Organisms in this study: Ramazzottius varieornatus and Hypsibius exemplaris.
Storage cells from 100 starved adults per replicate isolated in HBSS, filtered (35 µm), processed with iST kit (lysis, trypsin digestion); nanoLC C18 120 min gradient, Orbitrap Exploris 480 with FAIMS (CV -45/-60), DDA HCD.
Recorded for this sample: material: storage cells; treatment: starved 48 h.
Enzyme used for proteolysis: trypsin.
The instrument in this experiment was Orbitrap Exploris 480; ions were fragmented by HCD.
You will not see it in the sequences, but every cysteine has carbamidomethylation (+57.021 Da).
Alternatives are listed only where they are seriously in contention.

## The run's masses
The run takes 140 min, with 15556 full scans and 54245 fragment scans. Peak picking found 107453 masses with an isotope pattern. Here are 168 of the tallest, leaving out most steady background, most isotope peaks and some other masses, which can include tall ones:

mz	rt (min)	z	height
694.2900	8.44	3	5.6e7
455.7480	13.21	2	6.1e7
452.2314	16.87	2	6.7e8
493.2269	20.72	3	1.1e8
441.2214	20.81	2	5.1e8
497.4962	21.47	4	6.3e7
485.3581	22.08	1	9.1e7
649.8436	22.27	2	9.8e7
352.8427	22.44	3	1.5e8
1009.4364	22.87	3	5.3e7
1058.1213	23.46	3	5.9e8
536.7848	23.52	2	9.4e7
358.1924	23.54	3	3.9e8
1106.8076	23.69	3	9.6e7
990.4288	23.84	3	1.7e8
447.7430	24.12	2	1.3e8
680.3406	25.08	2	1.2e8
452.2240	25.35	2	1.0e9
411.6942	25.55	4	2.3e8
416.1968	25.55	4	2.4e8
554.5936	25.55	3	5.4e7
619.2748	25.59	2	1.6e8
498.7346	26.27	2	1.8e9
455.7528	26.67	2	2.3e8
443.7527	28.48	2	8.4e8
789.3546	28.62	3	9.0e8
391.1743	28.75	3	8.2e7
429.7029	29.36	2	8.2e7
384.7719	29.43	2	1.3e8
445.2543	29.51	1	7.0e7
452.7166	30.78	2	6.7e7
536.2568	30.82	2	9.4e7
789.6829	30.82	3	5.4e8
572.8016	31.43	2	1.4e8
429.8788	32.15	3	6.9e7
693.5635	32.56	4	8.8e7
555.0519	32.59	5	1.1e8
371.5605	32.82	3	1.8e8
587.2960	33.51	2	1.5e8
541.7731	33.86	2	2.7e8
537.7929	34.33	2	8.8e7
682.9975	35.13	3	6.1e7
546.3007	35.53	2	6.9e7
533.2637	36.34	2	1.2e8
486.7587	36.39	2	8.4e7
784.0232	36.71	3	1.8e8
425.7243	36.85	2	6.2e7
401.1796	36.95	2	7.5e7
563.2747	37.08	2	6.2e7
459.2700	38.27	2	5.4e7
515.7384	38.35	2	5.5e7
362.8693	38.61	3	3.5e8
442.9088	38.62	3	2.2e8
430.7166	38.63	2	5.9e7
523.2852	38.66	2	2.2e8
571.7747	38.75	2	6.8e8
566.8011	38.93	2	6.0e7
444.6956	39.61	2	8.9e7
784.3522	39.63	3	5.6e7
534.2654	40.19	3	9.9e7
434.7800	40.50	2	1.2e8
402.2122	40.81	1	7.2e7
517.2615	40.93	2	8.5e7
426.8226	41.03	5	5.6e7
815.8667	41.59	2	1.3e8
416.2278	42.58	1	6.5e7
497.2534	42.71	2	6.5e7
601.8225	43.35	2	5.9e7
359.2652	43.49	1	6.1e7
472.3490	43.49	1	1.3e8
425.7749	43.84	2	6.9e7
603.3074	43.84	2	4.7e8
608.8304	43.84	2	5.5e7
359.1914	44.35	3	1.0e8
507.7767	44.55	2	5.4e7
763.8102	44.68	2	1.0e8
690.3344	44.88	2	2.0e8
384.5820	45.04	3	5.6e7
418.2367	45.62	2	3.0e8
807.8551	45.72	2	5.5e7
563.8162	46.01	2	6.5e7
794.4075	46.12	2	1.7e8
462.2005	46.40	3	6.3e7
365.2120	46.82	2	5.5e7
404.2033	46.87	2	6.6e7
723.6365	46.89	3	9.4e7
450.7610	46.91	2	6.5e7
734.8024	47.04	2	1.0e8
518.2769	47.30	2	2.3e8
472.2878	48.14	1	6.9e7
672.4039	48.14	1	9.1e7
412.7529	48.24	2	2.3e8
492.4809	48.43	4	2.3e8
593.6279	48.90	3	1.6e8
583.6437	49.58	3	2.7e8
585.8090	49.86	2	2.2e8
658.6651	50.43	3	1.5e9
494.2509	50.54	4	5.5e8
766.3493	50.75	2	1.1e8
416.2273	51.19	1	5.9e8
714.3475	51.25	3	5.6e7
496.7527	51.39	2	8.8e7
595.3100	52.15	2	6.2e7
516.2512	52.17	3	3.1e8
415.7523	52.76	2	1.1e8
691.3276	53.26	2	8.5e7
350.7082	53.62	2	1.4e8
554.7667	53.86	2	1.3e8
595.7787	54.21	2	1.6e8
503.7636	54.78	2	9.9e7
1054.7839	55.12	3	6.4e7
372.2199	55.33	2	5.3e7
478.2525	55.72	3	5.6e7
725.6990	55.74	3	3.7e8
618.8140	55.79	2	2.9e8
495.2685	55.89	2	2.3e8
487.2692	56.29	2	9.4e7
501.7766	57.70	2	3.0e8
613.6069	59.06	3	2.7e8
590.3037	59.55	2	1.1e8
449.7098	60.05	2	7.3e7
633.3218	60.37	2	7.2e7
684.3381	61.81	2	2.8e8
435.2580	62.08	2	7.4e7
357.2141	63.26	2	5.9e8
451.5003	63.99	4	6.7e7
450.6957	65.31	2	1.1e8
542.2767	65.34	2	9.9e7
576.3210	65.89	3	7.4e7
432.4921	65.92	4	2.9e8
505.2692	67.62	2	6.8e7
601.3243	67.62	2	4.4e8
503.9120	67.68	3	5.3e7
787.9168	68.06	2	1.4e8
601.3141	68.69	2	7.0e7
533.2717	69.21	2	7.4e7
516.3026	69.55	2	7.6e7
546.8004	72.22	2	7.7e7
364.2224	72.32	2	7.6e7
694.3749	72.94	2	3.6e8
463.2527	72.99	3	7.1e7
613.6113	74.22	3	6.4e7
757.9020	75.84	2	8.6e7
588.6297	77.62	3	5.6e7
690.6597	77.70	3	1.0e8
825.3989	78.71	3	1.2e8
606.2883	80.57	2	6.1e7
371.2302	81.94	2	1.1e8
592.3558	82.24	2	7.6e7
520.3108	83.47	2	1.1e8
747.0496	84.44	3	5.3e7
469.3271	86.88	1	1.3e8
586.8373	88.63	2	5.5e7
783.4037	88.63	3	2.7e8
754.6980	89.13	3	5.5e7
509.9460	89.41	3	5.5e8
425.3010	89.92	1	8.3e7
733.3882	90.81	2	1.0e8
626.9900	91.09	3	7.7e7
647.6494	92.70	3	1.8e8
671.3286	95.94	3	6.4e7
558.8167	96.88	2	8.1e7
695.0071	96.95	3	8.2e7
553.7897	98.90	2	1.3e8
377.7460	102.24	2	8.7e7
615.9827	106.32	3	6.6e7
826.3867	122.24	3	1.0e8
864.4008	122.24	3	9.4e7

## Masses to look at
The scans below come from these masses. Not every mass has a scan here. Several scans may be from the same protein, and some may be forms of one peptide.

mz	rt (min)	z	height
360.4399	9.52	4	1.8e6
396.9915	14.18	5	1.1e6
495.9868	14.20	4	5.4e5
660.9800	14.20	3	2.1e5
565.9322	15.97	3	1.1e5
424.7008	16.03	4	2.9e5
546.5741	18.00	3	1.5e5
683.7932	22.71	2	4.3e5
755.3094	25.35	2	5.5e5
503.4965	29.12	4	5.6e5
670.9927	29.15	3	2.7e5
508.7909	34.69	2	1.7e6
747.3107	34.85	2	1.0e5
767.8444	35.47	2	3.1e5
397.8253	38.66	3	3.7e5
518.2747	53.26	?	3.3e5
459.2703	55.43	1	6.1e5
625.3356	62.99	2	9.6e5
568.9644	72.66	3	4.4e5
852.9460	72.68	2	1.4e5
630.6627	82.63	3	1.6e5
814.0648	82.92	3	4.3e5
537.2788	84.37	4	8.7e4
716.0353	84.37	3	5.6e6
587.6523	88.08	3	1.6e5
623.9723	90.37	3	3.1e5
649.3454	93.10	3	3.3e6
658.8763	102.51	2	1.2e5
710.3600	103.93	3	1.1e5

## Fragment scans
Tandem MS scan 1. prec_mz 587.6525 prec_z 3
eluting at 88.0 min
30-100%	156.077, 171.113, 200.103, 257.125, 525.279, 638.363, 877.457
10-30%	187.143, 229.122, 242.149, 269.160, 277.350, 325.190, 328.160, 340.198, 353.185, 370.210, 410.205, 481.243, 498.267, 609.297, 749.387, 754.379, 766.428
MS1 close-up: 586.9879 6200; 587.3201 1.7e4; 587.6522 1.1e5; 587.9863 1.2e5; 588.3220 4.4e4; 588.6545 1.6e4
Peptide call: GIAQAGAQGIQQIGQALH - confident, 99%
Source protein: Uncharacterized protein (RvY_14933, A0A1D1VUR3)
Annotation:
156.077,y1
269.160,y2
340.198,y3
525.279,y5
638.363,y6
766.428,y7
171.113,b2
242.149,b3
370.210,b4
498.267,b6
754.379,b9
749.387,y7-17
877.457,y8-17
353.185,b4-17
481.243,b6-17
200.103,int(AQ)
257.125,int(QQ)
328.160,int(AQAG)

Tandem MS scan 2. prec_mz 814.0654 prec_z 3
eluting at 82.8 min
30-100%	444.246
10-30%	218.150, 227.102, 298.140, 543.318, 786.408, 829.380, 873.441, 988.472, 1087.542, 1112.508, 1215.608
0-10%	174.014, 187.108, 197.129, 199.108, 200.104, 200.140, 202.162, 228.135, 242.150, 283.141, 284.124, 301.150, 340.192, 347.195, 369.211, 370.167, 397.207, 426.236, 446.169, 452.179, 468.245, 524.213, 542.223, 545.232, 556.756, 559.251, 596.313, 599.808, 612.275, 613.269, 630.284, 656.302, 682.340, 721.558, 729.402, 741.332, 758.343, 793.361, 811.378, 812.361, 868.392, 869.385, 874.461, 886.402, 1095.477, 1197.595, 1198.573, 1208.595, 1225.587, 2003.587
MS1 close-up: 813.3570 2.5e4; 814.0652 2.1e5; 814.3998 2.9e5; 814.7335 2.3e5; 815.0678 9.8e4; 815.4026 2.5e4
Peptide call: AGATSGNAQAGPEIQVDSGWVPEAK - confident, 99%
Source protein: Uncharacterized protein (RvY_01158-1, A0A1D1UQ27)
Annotation:
218.150,y2
347.195,y3
444.246,y4
543.318,y5
729.402,y6
786.408,y7
873.441,y8
988.472,y9
1087.542,y10
1215.608,y11
200.104,b3
301.150,b4
559.251,b7
630.284,b8
758.343,b9
829.380,b10
886.402,b11
1112.508,b13
1225.587,b14
200.140,y2-18
426.236,y4-18
1197.595,y11-18
1198.573,y11-17
283.141,b4-18
370.167,b5-18
542.223,b7-17
612.275,b8-18
811.378,b10-18
812.361,b10-17
868.392,b11-18
869.385,b11-17
1095.477,b13-17
197.129,int(VP)
199.108,int(PE-28)
227.102,int(PE)
228.135,int(QV)
242.150,int(IQ)
284.124,int(GPE)
298.140,int(PEA)
397.207,int(GPEI)
446.169,int(DSGW)
468.245,int(PEIQ)
682.340,int(PEIQVD)

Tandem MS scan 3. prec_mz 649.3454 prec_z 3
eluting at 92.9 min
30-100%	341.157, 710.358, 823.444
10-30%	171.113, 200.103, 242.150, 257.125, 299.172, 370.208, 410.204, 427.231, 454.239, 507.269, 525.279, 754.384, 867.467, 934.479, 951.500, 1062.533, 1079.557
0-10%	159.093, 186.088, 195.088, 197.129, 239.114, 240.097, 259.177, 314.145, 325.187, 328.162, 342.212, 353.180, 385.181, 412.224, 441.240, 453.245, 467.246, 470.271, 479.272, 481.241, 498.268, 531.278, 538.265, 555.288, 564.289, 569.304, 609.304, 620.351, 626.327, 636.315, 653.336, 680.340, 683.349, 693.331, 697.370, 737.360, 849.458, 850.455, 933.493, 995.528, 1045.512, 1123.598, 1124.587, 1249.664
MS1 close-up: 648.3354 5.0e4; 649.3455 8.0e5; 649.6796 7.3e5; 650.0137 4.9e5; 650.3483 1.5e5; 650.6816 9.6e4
Relative to scan 1, this peptide measures about 185.08 Da heavier. The peaks in common include that scan's b2, b3, b4, b6 and b9. Shifted by that mass: that scan's y1 to 341.157 (y3 here), y2 to 454.239 (y4 here), y3 to 525.279 (y5 here), y5 to 710.358 (y7 here), y6 to 823.444 (y8 here).
Peptide call: GIAQAGAQGIQQIGQALHGQ - confident, 99%
Source protein: Uncharacterized protein (RvY_14933, A0A1D1VUR3)
Annotation:
341.157,y3
454.239,y4
525.279,y5
653.336,y6
710.358,y7
823.444,y8
412.224,y8^2
951.500,y9
1079.557,y10
1249.664,y12
171.113,b2
242.150,b3
370.208,b4
498.268,b6
569.304,b7
754.384,b9
867.467,b10
995.528,b11
186.088,y2-18
636.315,y6-17
693.331,y7-17
934.479,y9-17
1062.533,y10-17
353.180,b4-17
481.241,b6-17
680.340,b8-17
737.360,b9-17
849.458,b10-18
342.212,a4
470.271,a6
195.088,int(HG)
200.103,int(AQ)
257.125,int(QQ)
299.172,int(QGI)
314.145,int(GAQG)
328.162,int(AQAG)
427.231,int(QGIQ)

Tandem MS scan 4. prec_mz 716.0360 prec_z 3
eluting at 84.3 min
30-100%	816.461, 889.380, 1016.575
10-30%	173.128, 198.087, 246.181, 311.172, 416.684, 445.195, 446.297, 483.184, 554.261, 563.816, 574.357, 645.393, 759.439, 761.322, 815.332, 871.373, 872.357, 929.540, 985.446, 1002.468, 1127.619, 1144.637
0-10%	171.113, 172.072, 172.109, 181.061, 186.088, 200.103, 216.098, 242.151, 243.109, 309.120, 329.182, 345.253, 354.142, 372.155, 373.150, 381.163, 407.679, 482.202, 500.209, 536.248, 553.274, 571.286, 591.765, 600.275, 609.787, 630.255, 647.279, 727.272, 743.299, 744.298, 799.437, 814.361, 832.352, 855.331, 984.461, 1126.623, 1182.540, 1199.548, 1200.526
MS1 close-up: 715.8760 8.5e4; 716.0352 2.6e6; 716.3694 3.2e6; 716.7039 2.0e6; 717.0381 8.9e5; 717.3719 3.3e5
Peptide call: QAGNEFNAGIQSIGNAGATVVK - confident, 99%
Source protein: Uncharacterized protein (RvY_14933, A0A1D1VUR3)
Annotation:
246.181,y2
345.253,y3
173.128,y3^2
446.297,y4
574.357,y6
645.393,y7
759.439,y8
816.461,y9
929.540,y10
1016.575,y11
1144.637,y12
200.103,b2
500.209,b5
647.279,b6
761.322,b7
832.352,b8
889.380,b9
1002.468,b10
799.437,y9-17
1126.623,y12-18
563.816,y12-18^2
354.142,b4-17
482.202,b5-18
483.184,b5-17
630.255,b6-17
744.298,b7-17
815.332,b8-17
871.373,b9-18
872.357,b9-17
984.461,b10-18
985.446,b10-17
1199.548,b12-18
1200.526,b12-17
172.109,a2
171.113,int(GI)
172.072,int(GN)
186.088,int(NA)
198.087,int(QS-18)
216.098,int(QS)
242.151,int(IQ)
243.109,int(AGN)
311.172,int(IQS-18)
329.182,int(IQS)

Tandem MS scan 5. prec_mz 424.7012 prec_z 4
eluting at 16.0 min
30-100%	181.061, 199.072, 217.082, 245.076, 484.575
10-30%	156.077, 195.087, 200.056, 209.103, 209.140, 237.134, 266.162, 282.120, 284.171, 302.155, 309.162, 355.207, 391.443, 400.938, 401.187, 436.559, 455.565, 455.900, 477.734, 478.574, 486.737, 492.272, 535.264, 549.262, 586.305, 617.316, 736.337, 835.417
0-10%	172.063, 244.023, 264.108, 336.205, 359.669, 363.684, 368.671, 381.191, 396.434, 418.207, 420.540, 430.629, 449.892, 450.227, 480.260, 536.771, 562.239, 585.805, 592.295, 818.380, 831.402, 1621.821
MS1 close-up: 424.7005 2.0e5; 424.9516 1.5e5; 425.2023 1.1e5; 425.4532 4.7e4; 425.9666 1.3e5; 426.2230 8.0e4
Peptide call: DESGHVVHVDEHAHK - confident, 99%
Source protein: Hemerythrin-like domain-containing protein (RvY_17842-1, A0A1D1W3T7)
Annotation:
284.171,y2
355.207,y3
492.272,y4
736.337,y6
368.671,y6^2
418.207,y7^2
486.737,y8^2
585.805,y10^2
436.559,y11^3
455.565,y12^3
484.575,y13^3
363.684,y13^4
245.076,b2
266.162,y2-18
302.155,y5-18^2
359.669,y6-18^2
818.380,y7-17
477.734,y8-18^2
217.082,a2
195.087,int(GH)
209.103,int(HA)
209.140,int(HV-28)
237.134,int(HV)
264.108,int(SGH-18)
282.120,int(SGH)
336.205,int(HVV)
455.900,y12^3+i

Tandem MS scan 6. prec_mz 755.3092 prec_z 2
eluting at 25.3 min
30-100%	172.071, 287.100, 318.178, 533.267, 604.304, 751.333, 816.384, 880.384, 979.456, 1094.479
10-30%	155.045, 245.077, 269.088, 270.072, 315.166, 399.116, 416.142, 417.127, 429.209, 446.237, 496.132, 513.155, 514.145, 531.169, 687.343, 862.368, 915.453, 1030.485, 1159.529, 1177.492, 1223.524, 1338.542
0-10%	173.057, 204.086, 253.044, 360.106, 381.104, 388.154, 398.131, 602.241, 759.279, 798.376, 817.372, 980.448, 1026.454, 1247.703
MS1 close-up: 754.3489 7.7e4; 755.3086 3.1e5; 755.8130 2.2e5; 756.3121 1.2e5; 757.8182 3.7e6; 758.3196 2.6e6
Peptide call: NGDEDVEM[+15.9949]ASQGNK - confident, 99%
Source protein: Hemerythrin-like domain-containing protein (RvY_17842-1, A0A1D1W3T7)
Annotation:
318.178,y3
446.237,y4
533.267,y5
604.304,y6
751.333,y7
880.384,y8
979.456,y9
1094.479,y10
1223.524,y11
1338.542,y12
172.071,b2
287.100,b3
416.142,b4
531.169,b5
759.279,b7
429.209,y4-17
687.343,y7-64
816.384,y8-64
862.368,y8-18
915.453,y9-64
1030.485,y10-64
1159.529,y11-64
155.045,b2-17
269.088,b3-18
270.072,b3-17
398.131,b4-18
399.116,b4-17
513.155,b5-18
514.145,b5-17
173.057,int(GD)
245.077,int(DE)
360.106,int(DED)
417.127,int(GDED)

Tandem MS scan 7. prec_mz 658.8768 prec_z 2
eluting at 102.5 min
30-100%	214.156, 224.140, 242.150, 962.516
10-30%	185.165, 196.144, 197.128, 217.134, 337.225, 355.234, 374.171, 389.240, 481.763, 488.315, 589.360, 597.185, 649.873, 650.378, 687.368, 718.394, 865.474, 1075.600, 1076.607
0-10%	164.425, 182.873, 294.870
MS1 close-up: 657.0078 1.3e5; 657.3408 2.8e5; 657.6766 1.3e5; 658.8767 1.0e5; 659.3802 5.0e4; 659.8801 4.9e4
Peptide call: QLLPFETVLEK - confident, 99%
Source protein: Cation-transporting ATPase (RvY_17520, A0A1D1W2R4)
Annotation:
389.240,y3
488.315,y4
589.360,y5
718.394,y6
865.474,y7
962.516,y8
481.763,y8^2
1075.600,y9
242.150,b2
355.234,b3
224.140,b2-18
337.225,b3-18
214.156,a2
649.873,p-18^2
374.171,int(PFE)
687.368,int(PFETVL)
650.378,p-18^2+i
1076.607,y9+i

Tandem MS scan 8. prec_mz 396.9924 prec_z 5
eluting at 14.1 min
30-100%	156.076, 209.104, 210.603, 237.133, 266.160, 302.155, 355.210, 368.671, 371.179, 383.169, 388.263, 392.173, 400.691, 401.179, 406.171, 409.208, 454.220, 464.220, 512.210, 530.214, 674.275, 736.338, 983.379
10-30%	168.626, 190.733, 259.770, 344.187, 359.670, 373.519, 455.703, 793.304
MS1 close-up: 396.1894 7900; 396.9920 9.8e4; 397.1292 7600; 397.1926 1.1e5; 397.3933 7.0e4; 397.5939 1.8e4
Against scan 5, this peptide measures about 285.15 Da heavier. The peaks in common include that scan's y3, y6 and y6^2.
Peptide call: ERDESGHVVHVDEHAHK - confident, 99%
Source protein: Hemerythrin-like domain-containing protein (RvY_17842-1, A0A1D1W3T7)
Annotation:
355.210,y3
736.338,y6
368.671,y6^2
401.179,b3
674.275,b6
406.171,b7^2
455.703,b8^2
266.160,y2-18
302.155,y5-18^2
359.670,y6-18^2
383.169,b3-18
512.210,b4-18
209.104,int(HA)
237.133,int(HV)

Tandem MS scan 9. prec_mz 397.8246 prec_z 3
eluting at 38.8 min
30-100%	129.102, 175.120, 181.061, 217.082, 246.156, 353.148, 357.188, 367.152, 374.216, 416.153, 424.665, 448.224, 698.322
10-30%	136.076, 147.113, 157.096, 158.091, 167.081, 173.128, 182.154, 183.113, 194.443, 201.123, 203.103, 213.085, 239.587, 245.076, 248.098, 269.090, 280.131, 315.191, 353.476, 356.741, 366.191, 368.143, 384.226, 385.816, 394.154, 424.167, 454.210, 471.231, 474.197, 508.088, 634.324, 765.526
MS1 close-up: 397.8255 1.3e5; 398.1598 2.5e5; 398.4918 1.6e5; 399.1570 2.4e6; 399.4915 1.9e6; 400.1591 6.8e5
Peptide call: unassigned

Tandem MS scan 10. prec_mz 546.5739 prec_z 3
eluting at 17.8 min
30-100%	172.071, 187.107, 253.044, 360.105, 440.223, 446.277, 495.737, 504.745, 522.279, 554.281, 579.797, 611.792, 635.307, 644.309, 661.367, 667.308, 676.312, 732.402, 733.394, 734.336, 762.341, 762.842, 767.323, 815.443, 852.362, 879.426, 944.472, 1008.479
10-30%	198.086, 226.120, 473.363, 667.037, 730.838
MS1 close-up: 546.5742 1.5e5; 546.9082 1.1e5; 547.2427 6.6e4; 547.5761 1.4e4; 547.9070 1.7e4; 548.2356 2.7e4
Relative to scan 6, this peptide measures about 128.10 Da heavier. Recurring here: scan 6's b2. Moved by the same mass: that scan's y3 to 446.277 (y4 here), y5 to 661.367 (y6 here), y6 to 732.402 (y7 here), y7 to 879.426 (y8 here), y8 to 1008.479 (y9 here).
Peptide call: NGDEDVEM[+15.9949]ASQGNKK - confident, 99%
Source protein: Hemerythrin-like domain-containing protein (RvY_17842-1, A0A1D1W3T7)
Annotation:
446.277,y4
661.367,y6
732.402,y7
879.426,y8
440.223,y8^2
1008.479,y9
504.745,y9^2
554.281,y10^2
611.792,y11^2
676.312,y12^2
762.341,y14^2
172.071,b2
815.443,y8-64
495.737,y9-18^2
522.279,y10-64^2
579.797,y11-64^2
667.308,y12-18^2
360.105,int(DED)
762.842,y14^2+i

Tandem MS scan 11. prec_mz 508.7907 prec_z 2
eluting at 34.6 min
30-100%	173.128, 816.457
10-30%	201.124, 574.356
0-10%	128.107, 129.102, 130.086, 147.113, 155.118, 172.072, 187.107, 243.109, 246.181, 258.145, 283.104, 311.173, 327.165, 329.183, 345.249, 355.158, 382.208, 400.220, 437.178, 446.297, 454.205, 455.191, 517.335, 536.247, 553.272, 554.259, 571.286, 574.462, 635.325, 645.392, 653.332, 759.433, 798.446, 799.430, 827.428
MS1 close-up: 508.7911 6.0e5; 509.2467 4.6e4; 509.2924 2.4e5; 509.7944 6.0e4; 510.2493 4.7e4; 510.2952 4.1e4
Relative to scan 4, the neutral mass is about 1129.52 Da lighter. Recurring here: scan 4's y2, y3, y4, y6, y7, y8 and y9.
Peptide call: SIGNAGATVVK - confident, 99%
Source protein: Uncharacterized protein (RvY_14933, A0A1D1VUR3)
Annotation:
147.113,y1
246.181,y2
345.249,y3
446.297,y4
517.335,y5
574.356,y6
645.392,y7
759.433,y8
816.457,y9
201.124,b2
258.145,b3
571.286,b7
129.102,y1-18
130.086,y1-17
798.446,y9-18
799.430,y9-17
400.220,y9-17^2
355.158,b4-17
553.272,b7-18
554.259,b7-17
173.128,a2
172.072,int(GN)
243.109,int(GNA)
329.183,int(GATV)

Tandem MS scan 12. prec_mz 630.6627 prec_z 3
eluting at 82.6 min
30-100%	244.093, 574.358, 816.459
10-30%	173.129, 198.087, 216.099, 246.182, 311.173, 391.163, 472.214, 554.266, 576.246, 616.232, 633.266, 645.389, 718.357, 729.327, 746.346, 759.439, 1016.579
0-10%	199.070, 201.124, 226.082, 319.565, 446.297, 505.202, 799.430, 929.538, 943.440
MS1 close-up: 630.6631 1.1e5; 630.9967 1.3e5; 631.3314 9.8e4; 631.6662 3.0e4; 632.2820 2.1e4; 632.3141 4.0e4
Relative to scan 4, the neutral mass is about 256.12 Da lighter. The peaks in common include that scan's y3^2, y4, y6, y7, y8, y9, y10 and y11. Moved by the same mass: scan 4's b5 to 244.093 (b2 here), b6 to 391.163 (b3 here), b7 to 505.202 (b4 here), b8 to 576.246 (b5 here), b9 to 633.266 (b6 here).
Peptide call: NEFNAGIQSIGNAGATVVK - confident, 99%
Source protein: Uncharacterized protein (RvY_14933, A0A1D1VUR3)
Annotation:
246.182,y2
173.129,y3^2
446.297,y4
574.358,y6
645.389,y7
759.439,y8
816.459,y9
929.538,y10
1016.579,y11
244.093,b2
391.163,b3
505.202,b4
576.246,b5
633.266,b6
746.346,b7
799.430,y9-17
226.082,b2-18
616.232,b6-17
729.327,b7-17
943.440,b9-18
216.099,a2
718.357,a7
201.124,int(SI)

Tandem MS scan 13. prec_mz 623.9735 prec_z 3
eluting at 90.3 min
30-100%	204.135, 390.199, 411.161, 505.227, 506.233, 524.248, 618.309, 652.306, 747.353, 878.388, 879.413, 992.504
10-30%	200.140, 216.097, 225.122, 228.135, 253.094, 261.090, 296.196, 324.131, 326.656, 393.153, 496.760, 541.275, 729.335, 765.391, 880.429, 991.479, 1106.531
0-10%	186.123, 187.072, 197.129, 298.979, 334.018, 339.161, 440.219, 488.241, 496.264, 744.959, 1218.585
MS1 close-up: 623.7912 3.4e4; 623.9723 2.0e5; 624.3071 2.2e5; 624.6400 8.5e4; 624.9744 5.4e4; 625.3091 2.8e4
Peptide call: DHASIQLNLMELDGEGK - confident, 99%
Source protein: 40S ribosomal protein S21 (RvY_12918-1, A0A1D1VL39)
Annotation:
204.135,y2
390.199,y4
505.227,y5
618.309,y6
747.353,y7
878.388,y8
991.479,y9
253.094,b2
324.131,b3
411.161,b4
524.248,b5
652.306,b6
326.656,b6^2
765.391,b7
440.219,b8^2
992.504,b9
496.760,b9^2
186.123,y2-18
729.335,y7-18
393.153,b4-18
506.233,b5-18
488.241,b9-17^2
1106.531,b10-17
187.072,int(GE)
200.140,int(LN-28)
228.135,int(LN)
261.090,int(ME)

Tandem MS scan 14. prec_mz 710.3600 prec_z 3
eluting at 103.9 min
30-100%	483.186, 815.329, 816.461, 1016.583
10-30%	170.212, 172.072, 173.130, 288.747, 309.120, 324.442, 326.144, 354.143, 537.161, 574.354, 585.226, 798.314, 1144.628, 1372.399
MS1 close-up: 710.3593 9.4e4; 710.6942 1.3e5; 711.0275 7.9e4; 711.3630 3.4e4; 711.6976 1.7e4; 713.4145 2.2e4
Compared with scan 4, this peptide measures about 17.03 Da lighter. Shared peaks include scan 4's y3^2, y6, y9, y11 and y12. Moved by the same mass: that scan's b5 to 483.186, b8 to 815.329.
Peptide call: [-17.0265]-QAGNEFNAGIQSIGNAGATVVK - fairly confident, 90%
Source protein: Uncharacterized protein (RvY_14933, A0A1D1VUR3)
Annotation:
173.130,y3^2
574.354,y6
816.461,y9
1016.583,y11
1144.628,y12
354.143,b4
483.186,b5
815.329,b8
798.314,b8-17
172.072,int(GN)

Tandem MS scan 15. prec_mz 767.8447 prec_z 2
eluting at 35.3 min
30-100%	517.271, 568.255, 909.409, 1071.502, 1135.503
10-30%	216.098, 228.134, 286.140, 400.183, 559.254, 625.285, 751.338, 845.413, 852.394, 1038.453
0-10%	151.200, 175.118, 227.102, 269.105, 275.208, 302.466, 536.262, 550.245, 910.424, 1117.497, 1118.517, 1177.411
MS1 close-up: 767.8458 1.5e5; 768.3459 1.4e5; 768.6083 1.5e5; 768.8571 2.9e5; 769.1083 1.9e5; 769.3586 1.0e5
Peptide call: GDINPEGTSM[+15.9949]PGSTR - confident, 99%
Source protein: Uncharacterized protein (RvY_01158-1, A0A1D1UQ27)
Annotation:
175.118,y1
517.271,y5
751.338,y7
852.394,y8
909.409,y9
1038.453,y10
1135.503,y11
568.255,y11^2
625.285,y12^2
286.140,b3
400.183,b4
845.413,y9-64
1071.502,y11-64
1117.497,y11-18
559.254,y11-18^2
227.102,int(PE)
228.134,int(IN)

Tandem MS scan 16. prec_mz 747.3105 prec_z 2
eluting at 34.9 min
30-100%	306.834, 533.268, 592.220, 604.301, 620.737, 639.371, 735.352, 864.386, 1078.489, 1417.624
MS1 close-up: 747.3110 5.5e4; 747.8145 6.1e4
Against scan 6, this peptide measures about 16.00 Da lighter. The peaks in common include that scan's y5 and y6. Moved by the same mass: that scan's y7 to 735.352, y8 to 864.386, y10 to 1078.489.
Peptide call: NGDEDVEMASQGNK - fairly confident, 90%
Source protein: Hemerythrin-like domain-containing protein (RvY_17842-1, A0A1D1W3T7)
Annotation:
533.268,y5
604.301,y6
735.352,y7
864.386,y8
1078.489,y10

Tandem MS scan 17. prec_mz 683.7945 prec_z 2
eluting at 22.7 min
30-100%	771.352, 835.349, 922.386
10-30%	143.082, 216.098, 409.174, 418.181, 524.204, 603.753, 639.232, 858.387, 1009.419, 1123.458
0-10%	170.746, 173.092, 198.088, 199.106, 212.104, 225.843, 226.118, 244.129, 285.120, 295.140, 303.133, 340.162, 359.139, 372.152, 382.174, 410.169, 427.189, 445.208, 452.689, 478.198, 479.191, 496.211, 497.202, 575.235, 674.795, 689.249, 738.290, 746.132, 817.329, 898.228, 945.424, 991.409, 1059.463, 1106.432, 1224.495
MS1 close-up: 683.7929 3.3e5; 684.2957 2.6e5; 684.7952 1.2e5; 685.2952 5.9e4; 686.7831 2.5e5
Peptide call: AATNSSPVDDM[+15.9949]DK - confident, 99%
Source protein: Uncharacterized protein (RvY_01158-1, A0A1D1UQ27)
Annotation:
409.174,y3
524.204,y4
639.232,y5
738.290,y6
835.349,y7
418.181,y7^2
922.386,y8
1009.419,y9
1123.458,y10
1224.495,y11
143.082,b2
244.129,b3
445.208,b5
575.235,y5-64
771.352,y7-64
817.329,y7-18
858.387,y8-64
452.689,y8-18^2
991.409,y9-18
496.211,y9-18^2
1059.463,y10-64
1106.432,y10-17
603.753,y11-18^2
226.118,b3-18
340.162,b4-18
427.189,b5-18
674.795,p-18^2
173.092,int(AT)
198.088,int(TN-18)
216.098,int(TN)
689.249,int(PVDDM[+15.9949]D)

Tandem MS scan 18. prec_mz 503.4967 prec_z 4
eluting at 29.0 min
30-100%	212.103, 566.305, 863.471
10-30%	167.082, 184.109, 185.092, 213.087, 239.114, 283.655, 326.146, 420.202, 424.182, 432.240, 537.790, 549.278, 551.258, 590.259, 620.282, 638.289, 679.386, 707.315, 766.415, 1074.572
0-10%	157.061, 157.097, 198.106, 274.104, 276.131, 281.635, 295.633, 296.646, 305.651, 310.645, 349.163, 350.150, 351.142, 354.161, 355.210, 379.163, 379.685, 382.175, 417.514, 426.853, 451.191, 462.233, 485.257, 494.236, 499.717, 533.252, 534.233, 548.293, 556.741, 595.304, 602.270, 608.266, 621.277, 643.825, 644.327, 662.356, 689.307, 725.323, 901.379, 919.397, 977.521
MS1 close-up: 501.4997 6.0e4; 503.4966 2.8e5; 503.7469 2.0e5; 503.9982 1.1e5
Peptide call: THSPAGSSPDPNPSIPNHAK - confident, 99%
Source protein: Uncharacterized protein (RvY_01158-1, A0A1D1UQ27)
Annotation:
355.210,y3
566.305,y5
283.655,y5^2
679.386,y6
766.415,y7
863.471,y8
432.240,y8^2
977.521,y9
1074.572,y10
537.790,y10^2
595.304,y11^2
643.825,y12^2
239.114,b2
326.146,b3
212.103,b4^2
494.236,b5
551.258,b6
276.131,b6^2
638.289,b7
725.323,b8
549.278,y5-17
662.356,y6-17
533.252,b6-18
620.282,b7-18
310.645,b7-18^2
707.315,b8-18
354.161,b8-18^2
919.397,b10-18
157.097,int(SP-28)
167.082,int(SP-18)
185.092,int(SP)
213.087,int(PD)
349.163,int(PNH)
420.202,int(PNHA)
424.182,int(PDPN)
608.266,int(PDPNPS)
644.327,y12^2+i

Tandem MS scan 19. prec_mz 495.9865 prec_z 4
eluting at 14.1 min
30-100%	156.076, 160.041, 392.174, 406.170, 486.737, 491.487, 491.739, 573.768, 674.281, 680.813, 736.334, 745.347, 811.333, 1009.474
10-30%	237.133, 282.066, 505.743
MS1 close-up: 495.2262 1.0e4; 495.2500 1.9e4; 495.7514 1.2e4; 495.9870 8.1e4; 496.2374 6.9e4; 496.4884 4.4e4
Same neutral mass as scan 8, at another charge and at about the same time. Recurring here: scan 8's b6, b7^2 and y6.
Peptide call: ERDESGHVVHVDEHAHK - fairly confident, 90%
Source protein: Hemerythrin-like domain-containing protein (RvY_17842-1, A0A1D1W3T7)
Annotation:
736.334,y6
486.737,y8^2
674.281,b6
811.333,b7
406.170,b7^2
1009.474,b9
573.768,b10^2
680.813,b12^2
745.347,b13^2
491.487,p-18^4
491.739,p-17^4
237.133,int(HV)

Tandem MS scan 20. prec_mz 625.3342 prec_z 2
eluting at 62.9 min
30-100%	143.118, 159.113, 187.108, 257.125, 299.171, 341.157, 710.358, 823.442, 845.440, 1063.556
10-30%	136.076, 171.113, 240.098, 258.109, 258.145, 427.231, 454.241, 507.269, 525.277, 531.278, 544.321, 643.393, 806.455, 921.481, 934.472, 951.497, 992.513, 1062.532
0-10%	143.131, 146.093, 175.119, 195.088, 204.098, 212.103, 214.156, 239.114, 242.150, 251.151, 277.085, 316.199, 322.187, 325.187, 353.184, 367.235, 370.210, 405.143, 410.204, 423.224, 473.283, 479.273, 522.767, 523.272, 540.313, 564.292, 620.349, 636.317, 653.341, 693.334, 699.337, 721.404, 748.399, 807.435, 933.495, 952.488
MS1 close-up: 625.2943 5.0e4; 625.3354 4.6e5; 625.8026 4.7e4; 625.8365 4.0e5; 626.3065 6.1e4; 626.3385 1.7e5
Compared with scan 3, the neutral mass is about 696.36 Da lighter. Recurring here: that scan's b2, y3, y4, y5, y6, y7, y8 and y9. Shifted by that mass: that scan's b11 to 299.171 (b3 here).
Peptide call: GIQQIGQALHGQ - confident, 99%
Source protein: Uncharacterized protein (RvY_14933, A0A1D1VUR3)
Annotation:
204.098,y2
341.157,y3
454.241,y4
525.277,y5
653.341,y6
710.358,y7
823.442,y8
951.497,y9
171.113,b2
299.171,b3
427.231,b4
540.313,b5
636.317,y6-17
693.334,y7-17
934.472,y9-17
1062.532,y10-17
410.204,b4-17
143.118,a2
195.088,int(HG)
214.156,int(IQ-28)
242.150,int(IQ)
251.151,int(LH)
257.125,int(QQ)
322.187,int(ALH)
370.210,int(IQQ)

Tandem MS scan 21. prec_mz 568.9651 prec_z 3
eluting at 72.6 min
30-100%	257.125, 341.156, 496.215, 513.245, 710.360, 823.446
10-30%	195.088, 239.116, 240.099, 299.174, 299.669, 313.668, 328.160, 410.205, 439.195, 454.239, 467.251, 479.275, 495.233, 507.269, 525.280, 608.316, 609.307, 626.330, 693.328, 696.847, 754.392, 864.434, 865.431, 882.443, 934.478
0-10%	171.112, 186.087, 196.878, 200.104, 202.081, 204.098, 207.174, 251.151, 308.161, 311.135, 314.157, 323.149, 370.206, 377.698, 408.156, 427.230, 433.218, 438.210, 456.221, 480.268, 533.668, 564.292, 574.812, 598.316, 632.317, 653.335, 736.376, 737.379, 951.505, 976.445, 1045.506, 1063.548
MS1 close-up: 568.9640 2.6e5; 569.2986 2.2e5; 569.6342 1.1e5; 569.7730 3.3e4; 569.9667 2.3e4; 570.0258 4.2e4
Against scan 3, the neutral mass is about 241.14 Da lighter. Recurring here: scan 3's y3, y4, y5, y6, y7, y8 and y9. Moved by the same mass: that scan's b6 to 257.125 (b3 here), b7 to 328.160 (b4 here), b9 to 513.245 (b6 here), b10 to 626.330 (b7 here), b11 to 754.392 (b8 here).
Peptide call: QAGAQGIQQIGQALHGQ - confident, 99%
Source protein: Uncharacterized protein (RvY_14933, A0A1D1VUR3)
Annotation:
204.098,y2
341.156,y3
454.239,y4
525.280,y5
653.335,y6
710.360,y7
823.446,y8
951.505,y9
200.104,b2
257.125,b3
328.160,b4
456.221,b5
513.245,b6
626.330,b7
754.392,b8
882.443,b9
186.087,y2-18
323.149,y3-18
693.328,y7-17
934.478,y9-17
239.116,b3-18
240.099,b3-17
311.135,b4-17
438.210,b5-18
439.195,b5-17
495.233,b6-18
496.215,b6-17
608.316,b7-18
609.307,b7-17
736.376,b8-18
864.434,b9-18
865.431,b9-17
171.112,int(GI)
195.088,int(HG)
251.151,int(LH)
299.174,int(QGI)
427.230,int(QGIQ)

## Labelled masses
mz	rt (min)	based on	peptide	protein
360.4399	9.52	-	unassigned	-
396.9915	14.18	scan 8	ERDESGHVVHVDEHAHK	Hemerythrin-like domain-containing protein (A0A1D1W3T7)
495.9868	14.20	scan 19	ERDESGHVVHVDEHAHK	Hemerythrin-like domain-containing protein (A0A1D1W3T7)
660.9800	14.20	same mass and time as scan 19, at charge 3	ERDESGHVVHVDEHAHK	Hemerythrin-like domain-containing protein (A0A1D1W3T7)
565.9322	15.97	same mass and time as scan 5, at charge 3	DESGHVVHVDEHAHK	Hemerythrin-like domain-containing protein (A0A1D1W3T7)
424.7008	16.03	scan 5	DESGHVVHVDEHAHK	Hemerythrin-like domain-containing protein (A0A1D1W3T7)
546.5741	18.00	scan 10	NGDEDVEM[+15.9949]ASQGNKK	Hemerythrin-like domain-containing protein (A0A1D1W3T7)
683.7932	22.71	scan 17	AATNSSPVDDM[+15.9949]DK	Uncharacterized protein (A0A1D1UQ27)
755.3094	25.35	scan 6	NGDEDVEM[+15.9949]ASQGNK	Hemerythrin-like domain-containing protein (A0A1D1W3T7)
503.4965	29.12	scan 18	THSPAGSSPDPNPSIPNHAK	Uncharacterized protein (A0A1D1UQ27)
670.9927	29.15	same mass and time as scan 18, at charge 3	THSPAGSSPDPNPSIPNHAK	Uncharacterized protein (A0A1D1UQ27)
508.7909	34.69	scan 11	SIGNAGATVVK	Uncharacterized protein (A0A1D1VUR3)
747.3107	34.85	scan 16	NGDEDVEMASQGNK	Hemerythrin-like domain-containing protein (A0A1D1W3T7)
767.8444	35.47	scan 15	GDINPEGTSM[+15.9949]PGSTR	Uncharacterized protein (A0A1D1UQ27)
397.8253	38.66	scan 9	unassigned	-
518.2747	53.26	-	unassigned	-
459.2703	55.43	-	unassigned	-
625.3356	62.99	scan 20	GIQQIGQALHGQ	Uncharacterized protein (A0A1D1VUR3)
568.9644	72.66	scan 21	QAGAQGIQQIGQALHGQ	Uncharacterized protein (A0A1D1VUR3)
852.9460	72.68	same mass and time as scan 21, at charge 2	QAGAQGIQQIGQALHGQ	Uncharacterized protein (A0A1D1VUR3)
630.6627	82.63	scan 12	NEFNAGIQSIGNAGATVVK	Uncharacterized protein (A0A1D1VUR3)
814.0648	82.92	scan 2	AGATSGNAQAGPEIQVDSGWVPEAK	Uncharacterized protein (A0A1D1UQ27)
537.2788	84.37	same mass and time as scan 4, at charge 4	QAGNEFNAGIQSIGNAGATVVK	Uncharacterized protein (A0A1D1VUR3)
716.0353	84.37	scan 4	QAGNEFNAGIQSIGNAGATVVK	Uncharacterized protein (A0A1D1VUR3)
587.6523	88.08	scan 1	GIAQAGAQGIQQIGQALH	Uncharacterized protein (A0A1D1VUR3)
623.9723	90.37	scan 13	DHASIQLNLMELDGEGK	40S ribosomal protein S21 (A0A1D1VL39)
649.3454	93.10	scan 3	GIAQAGAQGIQQIGQALHGQ	Uncharacterized protein (A0A1D1VUR3)
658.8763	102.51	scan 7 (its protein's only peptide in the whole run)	QLLPFETVLEK	Cation-transporting ATPase (A0A1D1W2R4) (rests on one peptide)
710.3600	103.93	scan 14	[-17.0265]-QAGNEFNAGIQSIGNAGATVVK	Uncharacterized protein (A0A1D1VUR3)

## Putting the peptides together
- Scans 1, 3, 4, 11, 12, 14, 20 and 21: 7 peptides of Uncharacterized protein (RvY_14933, A0A1D1VUR3). These scans cover residues 49-70 and 100-119 of its 119 residues.
- Scans 2, 15, 17 and 18: 4 peptides of Uncharacterized protein (RvY_01158-1, A0A1D1UQ27). These scans cover residues 5-17, 30-64 and 77-101 of its 101 residues.
- Scans 5, 6, 8, 10, 16 and 19: 4 peptides of Hemerythrin-like domain-containing protein (RvY_17842-1, A0A1D1W3T7). These scans cover residues 389-405 and 428-442 of its 498 residues.